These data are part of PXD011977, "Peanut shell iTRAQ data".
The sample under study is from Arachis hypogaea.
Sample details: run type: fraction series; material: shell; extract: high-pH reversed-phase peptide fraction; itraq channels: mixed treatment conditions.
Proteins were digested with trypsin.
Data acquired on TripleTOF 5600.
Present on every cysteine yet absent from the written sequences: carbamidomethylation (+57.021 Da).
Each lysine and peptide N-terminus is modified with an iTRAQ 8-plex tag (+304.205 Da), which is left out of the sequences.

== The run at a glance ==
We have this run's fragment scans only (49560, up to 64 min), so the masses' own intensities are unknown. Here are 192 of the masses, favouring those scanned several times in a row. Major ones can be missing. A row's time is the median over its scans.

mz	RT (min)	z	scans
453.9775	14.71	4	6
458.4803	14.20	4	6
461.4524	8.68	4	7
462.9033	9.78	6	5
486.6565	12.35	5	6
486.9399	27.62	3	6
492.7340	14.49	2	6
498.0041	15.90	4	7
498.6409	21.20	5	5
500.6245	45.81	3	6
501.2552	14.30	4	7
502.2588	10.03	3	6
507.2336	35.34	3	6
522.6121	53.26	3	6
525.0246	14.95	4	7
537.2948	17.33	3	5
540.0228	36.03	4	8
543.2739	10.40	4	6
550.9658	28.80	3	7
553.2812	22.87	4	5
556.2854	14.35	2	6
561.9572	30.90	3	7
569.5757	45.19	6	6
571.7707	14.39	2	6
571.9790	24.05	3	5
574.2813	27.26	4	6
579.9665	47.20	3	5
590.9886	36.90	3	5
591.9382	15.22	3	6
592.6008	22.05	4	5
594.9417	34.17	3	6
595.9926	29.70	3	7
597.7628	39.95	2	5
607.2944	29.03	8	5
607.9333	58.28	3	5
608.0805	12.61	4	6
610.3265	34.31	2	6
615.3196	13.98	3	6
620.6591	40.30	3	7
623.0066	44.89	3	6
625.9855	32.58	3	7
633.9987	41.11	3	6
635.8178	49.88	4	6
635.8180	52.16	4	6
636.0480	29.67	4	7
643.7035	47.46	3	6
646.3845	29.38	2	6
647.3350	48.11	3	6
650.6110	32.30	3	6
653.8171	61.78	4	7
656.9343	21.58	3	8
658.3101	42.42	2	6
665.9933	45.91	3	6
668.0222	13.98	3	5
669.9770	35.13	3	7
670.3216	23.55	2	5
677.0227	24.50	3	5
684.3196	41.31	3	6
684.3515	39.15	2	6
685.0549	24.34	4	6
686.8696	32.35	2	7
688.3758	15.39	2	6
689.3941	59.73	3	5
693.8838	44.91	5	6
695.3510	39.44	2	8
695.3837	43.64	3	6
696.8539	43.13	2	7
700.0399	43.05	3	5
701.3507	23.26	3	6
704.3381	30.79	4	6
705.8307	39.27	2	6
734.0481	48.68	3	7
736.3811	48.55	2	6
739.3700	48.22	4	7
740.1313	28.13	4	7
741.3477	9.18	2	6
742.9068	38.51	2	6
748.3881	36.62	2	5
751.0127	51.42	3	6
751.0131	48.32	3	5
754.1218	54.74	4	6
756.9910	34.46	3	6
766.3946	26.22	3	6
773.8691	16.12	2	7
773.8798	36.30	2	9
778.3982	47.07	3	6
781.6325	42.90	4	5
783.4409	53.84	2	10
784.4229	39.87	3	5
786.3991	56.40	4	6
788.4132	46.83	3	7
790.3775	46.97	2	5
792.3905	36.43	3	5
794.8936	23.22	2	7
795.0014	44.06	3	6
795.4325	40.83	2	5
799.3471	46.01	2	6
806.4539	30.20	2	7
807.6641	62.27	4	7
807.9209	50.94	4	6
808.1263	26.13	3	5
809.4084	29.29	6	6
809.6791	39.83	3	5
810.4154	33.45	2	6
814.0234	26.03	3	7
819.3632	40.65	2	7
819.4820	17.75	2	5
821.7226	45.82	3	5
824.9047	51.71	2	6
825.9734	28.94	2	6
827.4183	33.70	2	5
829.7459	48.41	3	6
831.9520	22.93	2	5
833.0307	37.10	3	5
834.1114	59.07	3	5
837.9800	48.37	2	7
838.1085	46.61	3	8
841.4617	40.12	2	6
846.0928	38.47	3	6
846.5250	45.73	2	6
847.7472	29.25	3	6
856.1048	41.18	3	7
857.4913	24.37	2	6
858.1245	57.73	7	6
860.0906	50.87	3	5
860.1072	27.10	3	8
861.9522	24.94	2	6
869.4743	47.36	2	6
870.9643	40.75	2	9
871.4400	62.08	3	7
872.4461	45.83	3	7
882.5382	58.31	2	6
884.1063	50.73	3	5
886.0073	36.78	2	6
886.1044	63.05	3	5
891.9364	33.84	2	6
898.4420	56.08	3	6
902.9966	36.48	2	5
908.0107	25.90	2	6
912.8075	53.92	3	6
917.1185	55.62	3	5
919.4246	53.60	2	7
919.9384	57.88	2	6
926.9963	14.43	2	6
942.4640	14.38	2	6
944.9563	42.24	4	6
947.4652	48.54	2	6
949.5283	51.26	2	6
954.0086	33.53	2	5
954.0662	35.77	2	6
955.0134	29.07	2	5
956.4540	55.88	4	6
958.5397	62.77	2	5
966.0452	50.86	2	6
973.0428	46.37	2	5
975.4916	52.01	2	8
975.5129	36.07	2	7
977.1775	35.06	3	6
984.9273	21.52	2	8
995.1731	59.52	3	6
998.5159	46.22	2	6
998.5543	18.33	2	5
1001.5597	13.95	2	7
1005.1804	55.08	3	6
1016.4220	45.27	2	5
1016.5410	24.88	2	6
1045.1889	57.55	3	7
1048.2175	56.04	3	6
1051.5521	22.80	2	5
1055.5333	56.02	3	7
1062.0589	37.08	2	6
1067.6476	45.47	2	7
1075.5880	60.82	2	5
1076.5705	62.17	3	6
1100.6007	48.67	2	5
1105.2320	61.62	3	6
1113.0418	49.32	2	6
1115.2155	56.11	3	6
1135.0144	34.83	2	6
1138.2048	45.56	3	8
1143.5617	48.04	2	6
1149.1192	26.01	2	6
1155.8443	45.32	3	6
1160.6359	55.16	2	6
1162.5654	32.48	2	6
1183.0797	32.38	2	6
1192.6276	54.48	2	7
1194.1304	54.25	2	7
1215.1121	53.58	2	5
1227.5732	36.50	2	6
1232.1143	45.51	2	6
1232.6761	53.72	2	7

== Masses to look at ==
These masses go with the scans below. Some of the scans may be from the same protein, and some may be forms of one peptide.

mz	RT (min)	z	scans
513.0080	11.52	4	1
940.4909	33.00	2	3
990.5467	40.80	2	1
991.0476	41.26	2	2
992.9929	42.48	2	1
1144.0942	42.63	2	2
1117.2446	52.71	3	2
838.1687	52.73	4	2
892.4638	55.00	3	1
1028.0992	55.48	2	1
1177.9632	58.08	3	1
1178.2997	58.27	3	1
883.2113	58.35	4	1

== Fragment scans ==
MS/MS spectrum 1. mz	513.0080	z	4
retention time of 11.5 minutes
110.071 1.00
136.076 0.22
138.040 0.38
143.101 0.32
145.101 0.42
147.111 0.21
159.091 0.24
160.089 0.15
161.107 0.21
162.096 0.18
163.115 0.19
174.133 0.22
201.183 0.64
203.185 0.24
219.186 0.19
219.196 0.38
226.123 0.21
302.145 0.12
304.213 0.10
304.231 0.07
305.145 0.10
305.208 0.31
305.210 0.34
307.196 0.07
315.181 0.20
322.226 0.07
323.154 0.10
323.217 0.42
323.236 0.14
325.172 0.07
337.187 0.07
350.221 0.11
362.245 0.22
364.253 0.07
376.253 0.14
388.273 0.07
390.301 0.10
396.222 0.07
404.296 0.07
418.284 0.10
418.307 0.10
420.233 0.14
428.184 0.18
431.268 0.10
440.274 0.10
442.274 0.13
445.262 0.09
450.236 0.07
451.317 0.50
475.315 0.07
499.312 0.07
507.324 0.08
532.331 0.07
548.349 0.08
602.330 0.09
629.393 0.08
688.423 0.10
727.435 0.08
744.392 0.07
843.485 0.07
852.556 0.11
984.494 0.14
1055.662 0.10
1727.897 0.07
What each peak is: none made
Rank 1: unassigned

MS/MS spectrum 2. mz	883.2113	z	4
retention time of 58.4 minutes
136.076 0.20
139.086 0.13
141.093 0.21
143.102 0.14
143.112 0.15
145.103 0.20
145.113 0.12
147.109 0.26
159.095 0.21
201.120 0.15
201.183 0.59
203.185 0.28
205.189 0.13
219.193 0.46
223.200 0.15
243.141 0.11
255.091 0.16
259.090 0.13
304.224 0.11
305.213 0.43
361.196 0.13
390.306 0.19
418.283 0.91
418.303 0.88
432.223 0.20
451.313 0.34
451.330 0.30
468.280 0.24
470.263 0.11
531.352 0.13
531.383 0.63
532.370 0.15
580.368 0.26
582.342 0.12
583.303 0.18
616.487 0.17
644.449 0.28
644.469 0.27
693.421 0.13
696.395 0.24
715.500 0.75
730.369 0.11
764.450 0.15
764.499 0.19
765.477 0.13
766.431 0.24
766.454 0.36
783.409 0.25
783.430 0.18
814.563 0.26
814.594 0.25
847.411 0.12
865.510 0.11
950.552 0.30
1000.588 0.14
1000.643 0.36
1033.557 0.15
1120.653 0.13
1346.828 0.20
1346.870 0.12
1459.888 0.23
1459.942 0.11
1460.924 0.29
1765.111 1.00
What each peak is: 305.213 (tag ion); 766.454 (y4+); 451.313 (y1+); 783.409 (b4+); 468.280 (b1+); 696.395 (b3+); 136.076 (imm. Y); 583.303 (b2+); 582.342 (y2+); 865.510 (y5+)
Rank 1: YDISPQQIEELINGYANLVSLVPSMK (0.90)
Protein: Stress-response A/B barrel domain-containing protein (Ahy_B01g055425, A0A445AW55)
Apparently also in the isolation window: ILLAVADALEK (2+), giving 531.383 (b2+); 580.368 (y2+); 644.469 (b3+); 715.500 (b4+); 814.563 (b5+); 950.552 (y6+); 1000.643 (b7+); 1120.653 (y8+); 1346.828 (y10+)

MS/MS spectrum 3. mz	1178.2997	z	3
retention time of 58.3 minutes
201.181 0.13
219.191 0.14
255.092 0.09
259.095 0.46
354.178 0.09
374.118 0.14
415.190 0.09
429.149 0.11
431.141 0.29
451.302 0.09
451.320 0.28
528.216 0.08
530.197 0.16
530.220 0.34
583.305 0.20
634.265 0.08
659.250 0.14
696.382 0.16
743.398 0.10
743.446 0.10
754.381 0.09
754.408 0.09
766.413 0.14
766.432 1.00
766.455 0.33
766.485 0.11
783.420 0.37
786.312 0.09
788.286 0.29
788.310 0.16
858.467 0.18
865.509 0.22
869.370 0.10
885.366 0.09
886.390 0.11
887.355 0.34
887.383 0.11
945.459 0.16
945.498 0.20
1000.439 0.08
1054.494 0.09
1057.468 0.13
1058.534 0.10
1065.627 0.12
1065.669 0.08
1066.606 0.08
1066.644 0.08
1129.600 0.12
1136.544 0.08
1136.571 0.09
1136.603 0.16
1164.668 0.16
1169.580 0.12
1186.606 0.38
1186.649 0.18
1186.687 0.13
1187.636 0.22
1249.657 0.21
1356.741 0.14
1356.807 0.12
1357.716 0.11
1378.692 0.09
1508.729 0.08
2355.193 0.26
What each peak is: 766.432 (y4+); 783.420 (b4+); 451.320 (y1+); 865.509 (y5+); 1249.657 (b8+); 583.305 (b2+); 1136.603 (b7+); 696.382 (b3+); 1164.668 (y8+); 1065.627 (y7+); 354.178 (internal PQQ); 1378.692 (b9+); 1066.644 (y7+ 13C)
Rank 1: YDISPQQIEELIN[+0.9840]GYANLVSLVPSMK picked at isotope +2 (0.45); alternatively YDISPQQIEELINGYANLVSLVPSMK picked at isotope +3 (0.35); alternatively YDISPQQIEELINGYAN[+0.9840]LVSLVPSMK picked at isotope +2 (0.05)
Deamidation and a 13C precursor both add about 1 Da.
Protein: Stress-response A/B barrel domain-containing protein (Ahy_B01g055425, A0A445AW55)

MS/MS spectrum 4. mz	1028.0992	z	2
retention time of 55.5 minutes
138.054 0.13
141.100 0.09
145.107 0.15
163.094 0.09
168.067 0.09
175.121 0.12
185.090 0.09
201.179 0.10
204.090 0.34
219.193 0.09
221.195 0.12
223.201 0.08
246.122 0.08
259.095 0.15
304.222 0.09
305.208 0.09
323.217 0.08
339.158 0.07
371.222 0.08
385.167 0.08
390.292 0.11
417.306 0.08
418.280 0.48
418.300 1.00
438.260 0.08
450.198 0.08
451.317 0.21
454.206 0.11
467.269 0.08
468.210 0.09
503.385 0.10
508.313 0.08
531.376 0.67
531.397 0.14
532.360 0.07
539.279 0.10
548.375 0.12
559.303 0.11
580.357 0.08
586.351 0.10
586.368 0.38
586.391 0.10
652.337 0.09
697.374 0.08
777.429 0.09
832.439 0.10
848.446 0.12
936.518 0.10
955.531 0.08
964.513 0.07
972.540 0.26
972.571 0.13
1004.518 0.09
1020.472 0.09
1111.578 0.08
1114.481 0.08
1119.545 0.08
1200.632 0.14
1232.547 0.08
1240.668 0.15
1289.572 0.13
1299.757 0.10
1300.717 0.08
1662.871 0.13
What each peak is: 418.300 (b1+); 531.376 (b2+); 586.368 (y5+); 972.540 (y9+); 1200.632 (y11+); 175.121 (y1+); 390.292 (a1+); 1299.757 (y12+); 503.385 (a2+); 305.208 (tag ion); 955.531 (y9-NH3+)
Rank 1: LLPQVLDSALDAQVLR (0.90)
Protein: DNA helicase (Ahy_A06g026736, A0A445CLH4)

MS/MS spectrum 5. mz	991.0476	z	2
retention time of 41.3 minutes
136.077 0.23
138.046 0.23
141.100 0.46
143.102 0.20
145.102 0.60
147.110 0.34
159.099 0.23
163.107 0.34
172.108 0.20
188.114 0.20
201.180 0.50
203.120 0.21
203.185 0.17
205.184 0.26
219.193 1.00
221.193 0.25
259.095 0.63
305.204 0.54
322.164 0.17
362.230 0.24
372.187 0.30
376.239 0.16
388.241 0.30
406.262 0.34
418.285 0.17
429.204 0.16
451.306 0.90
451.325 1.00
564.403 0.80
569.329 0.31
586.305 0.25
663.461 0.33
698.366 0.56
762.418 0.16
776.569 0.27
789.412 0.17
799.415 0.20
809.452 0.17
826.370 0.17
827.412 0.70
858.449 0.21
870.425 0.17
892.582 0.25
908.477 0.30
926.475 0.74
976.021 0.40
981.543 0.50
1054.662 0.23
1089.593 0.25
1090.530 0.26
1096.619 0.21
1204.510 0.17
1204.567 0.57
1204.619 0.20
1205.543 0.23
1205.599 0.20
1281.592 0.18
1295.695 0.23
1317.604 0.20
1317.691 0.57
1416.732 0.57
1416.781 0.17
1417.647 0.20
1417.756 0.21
What each peak is: 451.325 (y1+); 564.403 (y2+); 926.475 (b5+); 827.412 (b4+); 1204.567 (b7+); 1317.691 (b8+); 1416.732 (b9+); 698.366 (b3+); 981.543 (parent-H2O++); 406.262 (b1+); 663.461 (y3+); 569.329 (b2+); 908.477 (b5-H2O+); 776.569 (y4+); 136.077 (imm. Y); 1054.662 (y6+); 1417.756 (b9+ 13C); 799.415 (a4+)
Rank 1: TYEEVYDLVIK picked at isotope +1 (0.99)
Protein: Long-chain-fatty-acid--CoA ligase (Ahy_A05g024709, A0A445D6G5)

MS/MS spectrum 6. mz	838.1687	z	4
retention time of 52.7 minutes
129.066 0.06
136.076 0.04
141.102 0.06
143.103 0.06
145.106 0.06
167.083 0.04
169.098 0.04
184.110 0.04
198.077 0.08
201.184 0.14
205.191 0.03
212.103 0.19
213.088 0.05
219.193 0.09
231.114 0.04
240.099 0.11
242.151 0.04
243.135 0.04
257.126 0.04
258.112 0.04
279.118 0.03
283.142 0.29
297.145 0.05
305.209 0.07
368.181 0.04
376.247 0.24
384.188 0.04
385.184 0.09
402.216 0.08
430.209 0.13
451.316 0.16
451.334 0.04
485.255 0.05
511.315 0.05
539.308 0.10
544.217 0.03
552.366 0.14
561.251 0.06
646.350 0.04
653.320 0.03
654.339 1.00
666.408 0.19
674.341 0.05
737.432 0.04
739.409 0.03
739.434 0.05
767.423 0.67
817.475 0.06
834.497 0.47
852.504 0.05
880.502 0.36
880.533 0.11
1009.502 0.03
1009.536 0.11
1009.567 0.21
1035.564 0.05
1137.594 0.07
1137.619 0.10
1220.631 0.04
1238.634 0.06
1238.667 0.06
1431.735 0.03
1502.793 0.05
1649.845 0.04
What each peak is: 654.339 (b3+); 767.423 (b4+); 834.497 (y5+); 880.502 (b5+); 283.142 (internal PNA); 376.247 (b1+); 212.103 (internal PN); 666.408 (y3+); 451.316 (y1+); 552.366 (y2+); 430.209 (internal PNAF); 240.099 (internal EQ-H2O); 1009.536 (b6+); 539.308 (b2+); 1137.619 (b7+); 305.209 (tag ion); 561.251 (internal PNAFM); 1238.667 (b8+); 817.475 (y5-NH3+); 141.102 (internal PA-CO); 1035.564 (y7+); 1502.793 (b11-H2O+); 739.434 (a4+); 511.315 (a2+); 674.341 (internal PNAFML); 852.504 (a5+); 1220.631 (b8-H2O+); 184.110 (internal PN-CO); 258.112 (internal EQ); 1649.845 (b12-H2O+); 242.151 (internal LQ); 384.188 (internal TPNA); 257.126 (internal QQ); 243.135 (internal LE); 737.432 (y4+); 169.098 (internal PA); 136.076 (imm. Y); 1431.735 (b10-H2O+); 279.118 (internal FM)
Rank 1: AYDLLEQTPNAFMLQQFSNPANTK (0.99)
Protein: Cysteine synthase (Ahy_B04g072149, A0A444ZMJ6)

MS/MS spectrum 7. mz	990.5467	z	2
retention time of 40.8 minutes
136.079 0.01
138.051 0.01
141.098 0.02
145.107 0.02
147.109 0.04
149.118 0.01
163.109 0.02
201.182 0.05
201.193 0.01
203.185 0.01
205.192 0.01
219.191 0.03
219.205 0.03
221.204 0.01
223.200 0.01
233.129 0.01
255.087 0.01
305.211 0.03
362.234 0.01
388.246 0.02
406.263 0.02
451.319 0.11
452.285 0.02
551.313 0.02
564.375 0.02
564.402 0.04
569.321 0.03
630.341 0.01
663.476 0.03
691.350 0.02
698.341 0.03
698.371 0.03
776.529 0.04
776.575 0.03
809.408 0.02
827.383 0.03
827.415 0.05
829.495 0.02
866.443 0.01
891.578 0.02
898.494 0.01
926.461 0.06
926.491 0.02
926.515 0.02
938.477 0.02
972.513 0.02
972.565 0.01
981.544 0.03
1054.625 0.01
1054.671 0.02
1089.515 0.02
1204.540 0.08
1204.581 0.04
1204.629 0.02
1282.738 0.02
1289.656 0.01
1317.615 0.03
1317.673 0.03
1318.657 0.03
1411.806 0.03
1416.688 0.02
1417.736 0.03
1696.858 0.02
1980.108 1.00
What each peak is: 1980.108 (parent+); 451.319 (y1+); 827.415 (b4+); 564.402 (y2+); 1204.581 (b7+); 981.544 (parent-H2O++); 305.211 (tag ion); 663.476 (y3+); 1411.806 (y9+); 1318.657 (b8+ 13C); 698.371 (b3+); 1317.673 (b8+); 776.575 (y4+); 569.321 (b2+); 1416.688 (b9+); 406.263 (b1+); 926.491 (b5+); 891.578 (y5+); 1089.515 (b6+); 809.408 (b4-H2O+); 551.313 (b2-H2O+); 1282.738 (y8+); 898.494 (a5+); 1289.656 (a8+); 1054.625 (y6+)
Rank 1: TYEEVYDLVIK (0.99)
Protein: Long-chain-fatty-acid--CoA ligase (Ahy_A05g024709, A0A445D6G5)

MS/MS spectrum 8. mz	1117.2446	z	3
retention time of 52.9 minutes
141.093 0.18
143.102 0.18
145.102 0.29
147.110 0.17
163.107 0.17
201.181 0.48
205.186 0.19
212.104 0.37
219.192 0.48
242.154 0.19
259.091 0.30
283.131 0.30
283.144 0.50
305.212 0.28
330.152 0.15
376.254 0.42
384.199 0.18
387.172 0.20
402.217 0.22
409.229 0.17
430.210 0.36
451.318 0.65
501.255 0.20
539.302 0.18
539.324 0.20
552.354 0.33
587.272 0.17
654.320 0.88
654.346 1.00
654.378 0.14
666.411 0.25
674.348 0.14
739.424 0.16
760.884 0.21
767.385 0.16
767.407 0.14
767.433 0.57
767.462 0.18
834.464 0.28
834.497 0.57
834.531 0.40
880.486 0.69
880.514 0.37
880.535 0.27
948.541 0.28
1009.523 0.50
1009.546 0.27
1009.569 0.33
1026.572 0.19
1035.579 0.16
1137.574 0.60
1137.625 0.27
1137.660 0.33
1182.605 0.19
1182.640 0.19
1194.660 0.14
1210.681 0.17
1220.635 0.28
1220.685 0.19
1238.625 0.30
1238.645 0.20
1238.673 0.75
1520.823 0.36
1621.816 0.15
Same neutral mass as scan 6, at another charge and at about the same time. Shared peaks include scan 6's b6+, b7+, b8+, y1+, y2+, y3+, y5+ and y7+.
What each peak is: 654.346 (b3+); 451.318 (y1+); 767.433 (b4+); 834.497 (y5+); 283.144 (internal PNA); 376.254 (b1+); 880.514 (b5+); 430.210 (internal PNAF); 1520.823 (b11+); 552.354 (y2+); 305.212 (tag ion); 948.541 (y6+); 1220.635 (b8-H2O+); 1009.546 (b6+); 1137.625 (b7+); 666.411 (y3+); 539.324 (b2+); 501.255 (internal MLQQ); 1238.645 (b8+); 1182.640 (y8+); 1210.681 (a8+); 409.229 (y5-NH3++); 739.424 (a4+); 1035.579 (y7+); 767.407 (y11-H2O++)
Rank 1: AYDLLEQTPNAFMLQQFSNPANTK (0.99)
Protein: Cysteine synthase (Ahy_B04g072149, A0A444ZMJ6)

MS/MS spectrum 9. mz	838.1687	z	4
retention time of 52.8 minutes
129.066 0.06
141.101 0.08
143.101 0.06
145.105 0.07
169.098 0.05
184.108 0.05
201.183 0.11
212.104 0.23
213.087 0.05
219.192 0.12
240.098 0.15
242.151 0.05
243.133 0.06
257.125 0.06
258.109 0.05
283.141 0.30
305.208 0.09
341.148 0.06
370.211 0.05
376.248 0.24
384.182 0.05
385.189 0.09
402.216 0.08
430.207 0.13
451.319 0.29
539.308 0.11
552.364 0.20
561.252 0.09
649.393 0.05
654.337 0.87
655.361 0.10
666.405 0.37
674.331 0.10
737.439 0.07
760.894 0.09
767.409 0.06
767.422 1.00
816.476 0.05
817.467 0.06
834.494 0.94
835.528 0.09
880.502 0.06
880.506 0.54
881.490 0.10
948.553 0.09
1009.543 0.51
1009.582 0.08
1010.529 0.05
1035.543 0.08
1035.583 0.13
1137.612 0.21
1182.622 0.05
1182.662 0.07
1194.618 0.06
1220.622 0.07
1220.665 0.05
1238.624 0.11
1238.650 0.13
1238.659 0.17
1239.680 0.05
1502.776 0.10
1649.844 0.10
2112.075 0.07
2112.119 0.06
Same precursor as scan 6 and at about the same time. Shared peaks include scan 6's b7+, b8+, y1+, y2+, y3+, y4+, y5+ and y7+.
What each peak is: 767.422 (b4+); 834.494 (y5+); 654.337 (b3+); 880.506 (b5+); 1009.543 (b6+); 666.405 (y3+); 283.141 (internal PNA); 451.319 (y1+); 376.248 (b1+); 212.104 (internal PN); 1137.612 (b7+); 552.364 (y2+); 1238.659 (b8+); 240.098 (internal EQ-H2O); 430.207 (internal PNAF); 1035.583 (y7+); 539.308 (b2+); 674.331 (internal PNAFML); 1649.844 (b12-H2O+); 1502.776 (b11-H2O+); 948.553 (y6+); 561.252 (internal PNAFM); 305.208 (tag ion); 141.101 (internal PA-CO); 737.439 (y4+); 1182.662 (y8+); 2112.075 (y16+); 257.125 (internal QQ); 243.133 (internal LE); 817.467 (y5-NH3+); 169.098 (internal PA); 649.393 (y3-NH3+); 242.151 (internal LQ); 258.109 (internal EQ); 384.182 (internal TPNA); 1220.665 (b8-H2O+); 816.476 (y5-H2O+); 1239.680 (b8+ 13C); 370.211 (internal LQQ); 184.108 (internal PN-CO)
Rank 1: AYDLLEQTPNAFMLQQFSNPANTK (0.99)
Protein: Cysteine synthase (Ahy_B04g072149, A0A444ZMJ6)

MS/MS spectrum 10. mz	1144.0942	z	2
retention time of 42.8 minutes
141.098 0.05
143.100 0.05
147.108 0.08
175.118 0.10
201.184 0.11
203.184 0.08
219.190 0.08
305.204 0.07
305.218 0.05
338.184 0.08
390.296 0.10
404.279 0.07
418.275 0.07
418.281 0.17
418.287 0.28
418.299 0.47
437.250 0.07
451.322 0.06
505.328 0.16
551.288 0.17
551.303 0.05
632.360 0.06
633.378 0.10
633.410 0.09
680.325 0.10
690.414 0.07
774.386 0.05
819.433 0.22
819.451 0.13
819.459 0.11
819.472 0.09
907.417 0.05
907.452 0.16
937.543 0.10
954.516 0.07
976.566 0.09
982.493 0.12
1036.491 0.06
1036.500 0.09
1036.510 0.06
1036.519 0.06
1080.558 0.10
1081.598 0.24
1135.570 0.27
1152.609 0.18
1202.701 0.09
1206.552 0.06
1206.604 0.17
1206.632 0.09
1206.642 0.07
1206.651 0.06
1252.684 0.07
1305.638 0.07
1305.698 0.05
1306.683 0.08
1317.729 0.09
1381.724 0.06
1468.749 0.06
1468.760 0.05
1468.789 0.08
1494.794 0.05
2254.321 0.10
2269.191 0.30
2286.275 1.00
What each peak is: 418.299 (b1+); 1135.570 (y9+); 1081.598 (b7+); 1152.609 (b8+); 1206.604 (y10+); 551.288 (y4+); 505.328 (b2+); 907.452 (y7+); 819.451 (b5+); 982.493 (b6+); 633.378 (b3+); 390.296 (a1+); 680.325 (y5+); 175.118 (y1+); 338.184 (y2+); 437.250 (y3+); 954.516 (a6+); 690.414 (b4+); 1036.510 (y8+); 1468.749 (y12+); 1305.698 (y11+); 1494.794 (b11+)
Rank 1: LSQGEYVAVENLENVYR (0.99)
Protein: Long-chain-fatty-acid--CoA ligase (Ahy_A05g024709, A0A445D6G5)

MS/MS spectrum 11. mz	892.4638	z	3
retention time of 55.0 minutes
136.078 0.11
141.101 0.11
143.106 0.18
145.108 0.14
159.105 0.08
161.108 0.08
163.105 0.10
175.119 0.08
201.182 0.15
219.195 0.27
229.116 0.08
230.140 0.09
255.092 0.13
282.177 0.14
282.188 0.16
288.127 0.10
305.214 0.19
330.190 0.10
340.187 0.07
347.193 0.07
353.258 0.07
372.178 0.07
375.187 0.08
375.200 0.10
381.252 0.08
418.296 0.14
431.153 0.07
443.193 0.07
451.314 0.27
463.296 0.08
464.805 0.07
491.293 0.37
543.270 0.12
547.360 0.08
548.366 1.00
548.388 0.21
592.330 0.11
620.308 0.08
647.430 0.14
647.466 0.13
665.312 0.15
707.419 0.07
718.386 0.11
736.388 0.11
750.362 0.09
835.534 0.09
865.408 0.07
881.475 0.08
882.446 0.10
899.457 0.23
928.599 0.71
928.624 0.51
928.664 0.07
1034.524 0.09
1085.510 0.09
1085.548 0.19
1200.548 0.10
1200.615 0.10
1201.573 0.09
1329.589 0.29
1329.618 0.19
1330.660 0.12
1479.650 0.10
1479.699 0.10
What each peak is: 548.366 (y2+); 928.624 (y6+); 491.293 (b1+); 451.314 (y1+); 899.457 (b5+); 1329.618 (b8+); 1085.548 (b6+); 305.214 (tag ion); 647.430 (y3+); 282.177 (internal LPA); 592.330 (b2+); 736.388 (b4+); 136.078 (imm. Y); 718.386 (b4-H2O+); 1200.548 (b7+); 463.296 (a1+); 881.475 (b5-H2O+); 381.252 (internal PAIV); 431.153 (internal WDE); 464.805 (y6++)
Rank 1: WTGSYWDEFASLPAIVPK (0.99)
Protein: PABS domain-containing protein (Ahy_A07g036094, A0A445CF80)

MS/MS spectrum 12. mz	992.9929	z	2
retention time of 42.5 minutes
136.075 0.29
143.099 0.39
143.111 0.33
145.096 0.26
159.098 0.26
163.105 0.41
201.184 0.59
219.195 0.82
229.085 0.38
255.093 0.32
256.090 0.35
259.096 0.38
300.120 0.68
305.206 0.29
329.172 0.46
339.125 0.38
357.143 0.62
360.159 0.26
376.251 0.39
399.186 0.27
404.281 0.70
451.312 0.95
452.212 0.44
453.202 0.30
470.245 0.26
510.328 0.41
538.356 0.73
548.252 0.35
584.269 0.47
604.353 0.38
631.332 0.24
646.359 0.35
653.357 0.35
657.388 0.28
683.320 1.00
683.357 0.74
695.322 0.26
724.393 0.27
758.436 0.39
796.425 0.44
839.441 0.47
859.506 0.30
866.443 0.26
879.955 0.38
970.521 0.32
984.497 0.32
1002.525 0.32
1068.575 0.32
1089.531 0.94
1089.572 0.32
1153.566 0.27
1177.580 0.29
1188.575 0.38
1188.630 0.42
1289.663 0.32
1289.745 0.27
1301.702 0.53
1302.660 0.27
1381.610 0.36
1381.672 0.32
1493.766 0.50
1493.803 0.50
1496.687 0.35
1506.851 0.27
What each peak is: 376.251 (b1+); 604.353 (b3+); 646.359 (y5+); 1496.687 (y13+); 1381.672 (y12+); 984.497 (parent-NH3++); 1177.580 (y10+); 1153.566 (b8+)
Rank 1: ALDGFETDADMLNIR (0.90)
Protein: t-SNARE coiled-coil homology domain-containing protein (Ahy_B10g100401, A0A444WWP0)

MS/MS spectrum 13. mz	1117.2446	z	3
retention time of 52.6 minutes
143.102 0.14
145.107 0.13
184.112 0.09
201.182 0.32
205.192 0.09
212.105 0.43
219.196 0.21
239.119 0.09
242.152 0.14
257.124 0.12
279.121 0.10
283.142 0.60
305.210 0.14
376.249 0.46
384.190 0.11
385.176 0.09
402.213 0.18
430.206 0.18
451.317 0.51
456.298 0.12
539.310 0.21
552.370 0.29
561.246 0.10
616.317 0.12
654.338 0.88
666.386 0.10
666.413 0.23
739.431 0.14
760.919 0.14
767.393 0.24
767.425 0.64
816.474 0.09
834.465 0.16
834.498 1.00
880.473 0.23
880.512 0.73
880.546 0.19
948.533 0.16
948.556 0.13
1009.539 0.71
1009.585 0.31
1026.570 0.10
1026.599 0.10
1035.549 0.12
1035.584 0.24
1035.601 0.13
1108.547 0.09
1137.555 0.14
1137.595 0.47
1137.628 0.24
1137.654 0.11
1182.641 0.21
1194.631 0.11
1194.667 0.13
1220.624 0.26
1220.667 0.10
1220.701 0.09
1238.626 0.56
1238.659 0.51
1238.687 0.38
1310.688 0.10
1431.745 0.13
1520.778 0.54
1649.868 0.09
The same precursor as scan 8 and at about the same time. Shared peaks include that scan's b6+, b8+, y1+, y3+, y5+, y6+, y7+ and y8+.
What each peak is: 834.498 (y5+); 654.338 (b3+); 880.512 (b5+); 1009.539 (b6+); 767.425 (b4+); 283.142 (internal PNA); 1520.778 (b11+); 1238.659 (b8+); 451.317 (y1+); 1137.595 (b7+); 376.249 (b1+); 212.105 (internal PN); 552.370 (y2+); 1035.584 (y7+); 666.413 (y3+); 1182.641 (y8+); 539.310 (b2+); 430.206 (internal PNAF); 948.533 (y6+); 739.431 (a4+); 305.210 (tag ion); 242.152 (internal LQ); 1431.745 (b10-H2O+); 257.124 (internal QQ); 384.190 (internal TPNA); 1220.667 (b8-H2O+); 561.246 (internal PNAFM); 1310.688 (y9+); 279.121 (internal FM); 816.474 (y5-H2O+); 1649.868 (b12-H2O+)
Rank 1: AYDLLEQTPNAFMLQQFSNPANTK (0.99)
Protein: Cysteine synthase (Ahy_B04g072149, A0A444ZMJ6)

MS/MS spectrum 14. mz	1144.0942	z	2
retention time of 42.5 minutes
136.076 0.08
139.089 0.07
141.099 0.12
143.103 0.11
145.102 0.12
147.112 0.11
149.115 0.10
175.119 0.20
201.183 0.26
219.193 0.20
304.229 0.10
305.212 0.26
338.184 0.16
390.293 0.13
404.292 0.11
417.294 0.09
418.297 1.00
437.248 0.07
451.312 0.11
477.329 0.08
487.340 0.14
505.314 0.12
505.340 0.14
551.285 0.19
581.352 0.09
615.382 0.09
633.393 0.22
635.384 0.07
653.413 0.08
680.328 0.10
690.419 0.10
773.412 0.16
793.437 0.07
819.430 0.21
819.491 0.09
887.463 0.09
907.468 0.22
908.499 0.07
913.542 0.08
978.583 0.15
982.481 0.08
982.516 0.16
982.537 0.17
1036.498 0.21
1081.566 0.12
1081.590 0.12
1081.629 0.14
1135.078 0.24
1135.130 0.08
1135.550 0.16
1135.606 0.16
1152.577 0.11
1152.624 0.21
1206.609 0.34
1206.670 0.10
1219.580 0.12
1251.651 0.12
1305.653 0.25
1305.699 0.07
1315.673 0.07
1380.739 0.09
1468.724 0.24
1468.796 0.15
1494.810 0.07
The same precursor as scan 10 and at about the same time. Shared peaks include that scan's y4+, y5+, y7+, y8+, y9+, y10+, y11+ and y12+.
What each peak is: 418.297 (b1+); 1206.609 (y10+); 305.212 (tag ion); 1135.078 (parent-H2O++); 1468.724 (y12+); 907.468 (y7+); 633.393 (b3+); 1152.624 (b8+); 1036.498 (y8+); 819.430 (b5+); 175.119 (y1+); 551.285 (y4+); 982.516 (b6+); 1135.550 (y9+); 1135.606 (parent-NH3++); 338.184 (y2+); 505.340 (b2+); 390.293 (a1+); 1081.590 (b7+); 1251.651 (b9+); 690.419 (b4+); 680.328 (y5+); 615.382 (b3-H2O+); 1380.739 (b10+); 136.076 (imm. Y); 477.329 (a2+); 1305.699 (y11+); 437.248 (y3+); 793.437 (y6+); 1494.810 (b11+)
Rank 1: LSQGEYVAVENLENVYR (0.99)
Protein: Long-chain-fatty-acid--CoA ligase (Ahy_A05g024709, A0A445D6G5)

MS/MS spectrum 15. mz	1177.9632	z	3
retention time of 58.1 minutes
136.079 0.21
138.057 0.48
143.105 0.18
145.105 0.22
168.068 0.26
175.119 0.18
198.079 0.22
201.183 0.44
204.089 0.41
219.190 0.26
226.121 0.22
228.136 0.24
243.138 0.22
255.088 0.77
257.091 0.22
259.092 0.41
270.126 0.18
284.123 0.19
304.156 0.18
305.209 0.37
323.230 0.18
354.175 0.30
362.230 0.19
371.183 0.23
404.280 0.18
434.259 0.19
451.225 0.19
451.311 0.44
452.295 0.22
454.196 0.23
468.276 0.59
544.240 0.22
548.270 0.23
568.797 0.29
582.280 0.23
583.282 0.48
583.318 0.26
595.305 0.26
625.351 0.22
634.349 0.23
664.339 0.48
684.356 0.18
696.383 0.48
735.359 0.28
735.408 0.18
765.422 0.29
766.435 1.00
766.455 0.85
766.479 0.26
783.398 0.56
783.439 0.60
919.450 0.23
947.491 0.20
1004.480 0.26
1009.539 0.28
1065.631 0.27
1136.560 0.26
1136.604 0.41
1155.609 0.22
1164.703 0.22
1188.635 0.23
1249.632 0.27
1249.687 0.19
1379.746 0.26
What each peak is: 766.435 (y4+); 783.439 (b4+); 468.276 (b1+); 696.383 (b3+); 451.311 (y1+); 1136.604 (b7+); 305.209 (tag ion); 354.175 (internal PQQ); 765.422 (b4-H2O+); 1065.631 (y7+); 583.318 (b2+); 1164.703 (y8+); 947.491 (y15-NH3++); 1249.687 (b8+)
Rank 1: YDISPQQIEELIN[+0.9840]GYANLVSLVPSMK picked at isotope +1 (0.50); alternatively YDISPQQIEELINGYANLVSLVPSMK picked at isotope +2 (0.35); alternatively YDISPQQIEELINGYAN[+0.9840]LVSLVPSMK picked at isotope +1 (0.05)
Deamidation and a 13C precursor both add about 1 Da.
Protein: Stress-response A/B barrel domain-containing protein (Ahy_B01g055425, A0A445AW55)

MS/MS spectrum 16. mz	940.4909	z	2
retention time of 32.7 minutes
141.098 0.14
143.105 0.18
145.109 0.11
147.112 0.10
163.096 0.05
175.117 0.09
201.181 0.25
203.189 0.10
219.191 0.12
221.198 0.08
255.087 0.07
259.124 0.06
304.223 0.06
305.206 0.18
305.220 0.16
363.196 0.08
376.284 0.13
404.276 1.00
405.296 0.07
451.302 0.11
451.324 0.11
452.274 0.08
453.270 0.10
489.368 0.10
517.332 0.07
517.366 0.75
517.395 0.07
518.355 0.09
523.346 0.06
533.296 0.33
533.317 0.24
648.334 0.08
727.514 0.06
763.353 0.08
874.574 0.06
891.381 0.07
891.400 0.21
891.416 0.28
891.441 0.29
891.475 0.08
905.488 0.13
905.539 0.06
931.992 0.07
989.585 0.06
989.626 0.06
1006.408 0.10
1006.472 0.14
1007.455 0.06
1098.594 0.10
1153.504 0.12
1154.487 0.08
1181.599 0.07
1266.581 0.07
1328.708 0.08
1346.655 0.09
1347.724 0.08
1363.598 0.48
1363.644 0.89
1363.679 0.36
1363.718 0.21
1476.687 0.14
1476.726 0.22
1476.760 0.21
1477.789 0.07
What each peak is: 404.276 (b1+); 1363.644 (y12+); 517.366 (b2+); 533.296 (y5+); 891.416 (y8+); 1476.726 (y13+); 305.206 (tag ion); 1006.472 (y9+); 376.284 (a1+); 1153.504 (y10+); 489.368 (a2+); 175.117 (y1+); 1346.655 (y12-NH3+); 1347.724 (b9+); 363.196 (y3+); 648.334 (y6+); 1266.581 (y11+); 931.992 (parent-NH3++); 874.574 (b5+); 727.514 (b4+); 989.585 (b6+)
Rank 1: VIPIFN[+0.9840]ENDAVSTR (0.90); alternatively VIPIFNEN[+0.9840]DAVSTR (0.05)
The fragments leave the site open.
Protein: Delta-1-pyrroline-5-carboxylate synthase (Ahy_B04g072623, A0A444ZNE3)

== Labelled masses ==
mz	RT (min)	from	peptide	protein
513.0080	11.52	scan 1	unknown	-
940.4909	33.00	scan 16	VIPIFN[+0.9840]ENDAVSTR (site uncertain)	Delta-1-pyrroline-5-carboxylate synthase (A0A444ZNE3)
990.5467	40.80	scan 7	TYEEVYDLVIK	Long-chain-fatty-acid--CoA ligase (A0A445D6G5)
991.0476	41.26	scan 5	TYEEVYDLVIK picked at isotope +1	Long-chain-fatty-acid--CoA ligase (A0A445D6G5)
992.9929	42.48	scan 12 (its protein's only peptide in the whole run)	ALDGFETDADMLNIR	t-SNARE coiled-coil homology domain-containing protein (A0A444WWP0) (rests on one peptide)
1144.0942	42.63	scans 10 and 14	LSQGEYVAVENLENVYR	Long-chain-fatty-acid--CoA ligase (A0A445D6G5)
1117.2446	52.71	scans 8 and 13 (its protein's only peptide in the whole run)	AYDLLEQTPNAFMLQQFSNPANTK	Cysteine synthase (A0A444ZMJ6) (rests on one peptide)
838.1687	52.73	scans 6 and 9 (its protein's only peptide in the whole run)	AYDLLEQTPNAFMLQQFSNPANTK	Cysteine synthase (A0A444ZMJ6) (rests on one peptide)
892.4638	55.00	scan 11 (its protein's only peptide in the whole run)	WTGSYWDEFASLPAIVPK	PABS domain-containing protein (A0A445CF80) (rests on one peptide)
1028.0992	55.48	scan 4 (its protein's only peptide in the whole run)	LLPQVLDSALDAQVLR	DNA helicase (A0A445CLH4) (rests on one peptide)
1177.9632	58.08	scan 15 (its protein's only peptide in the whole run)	YDISPQQIEELIN[+0.9840]GYANLVSLVPSMK picked at isotope +1 (uncertain)	Stress-response A/B barrel domain-containing protein (A0A445AW55) (rests on one peptide)
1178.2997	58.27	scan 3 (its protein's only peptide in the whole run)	YDISPQQIEELIN[+0.9840]GYANLVSLVPSMK picked at isotope +2 (uncertain)	Stress-response A/B barrel domain-containing protein (A0A445AW55) (rests on one peptide)
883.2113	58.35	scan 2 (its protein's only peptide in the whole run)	YDISPQQIEELINGYANLVSLVPSMK	Stress-response A/B barrel domain-containing protein (A0A445AW55) (rests on one peptide)

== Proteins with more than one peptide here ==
- Scans 5, 7, 10 and 14: 2 peptides of Long-chain-fatty-acid--CoA ligase (Ahy_A05g024709, A0A445D6G5). These scans cover residues 92-102 and 535-551 of its 674 residues.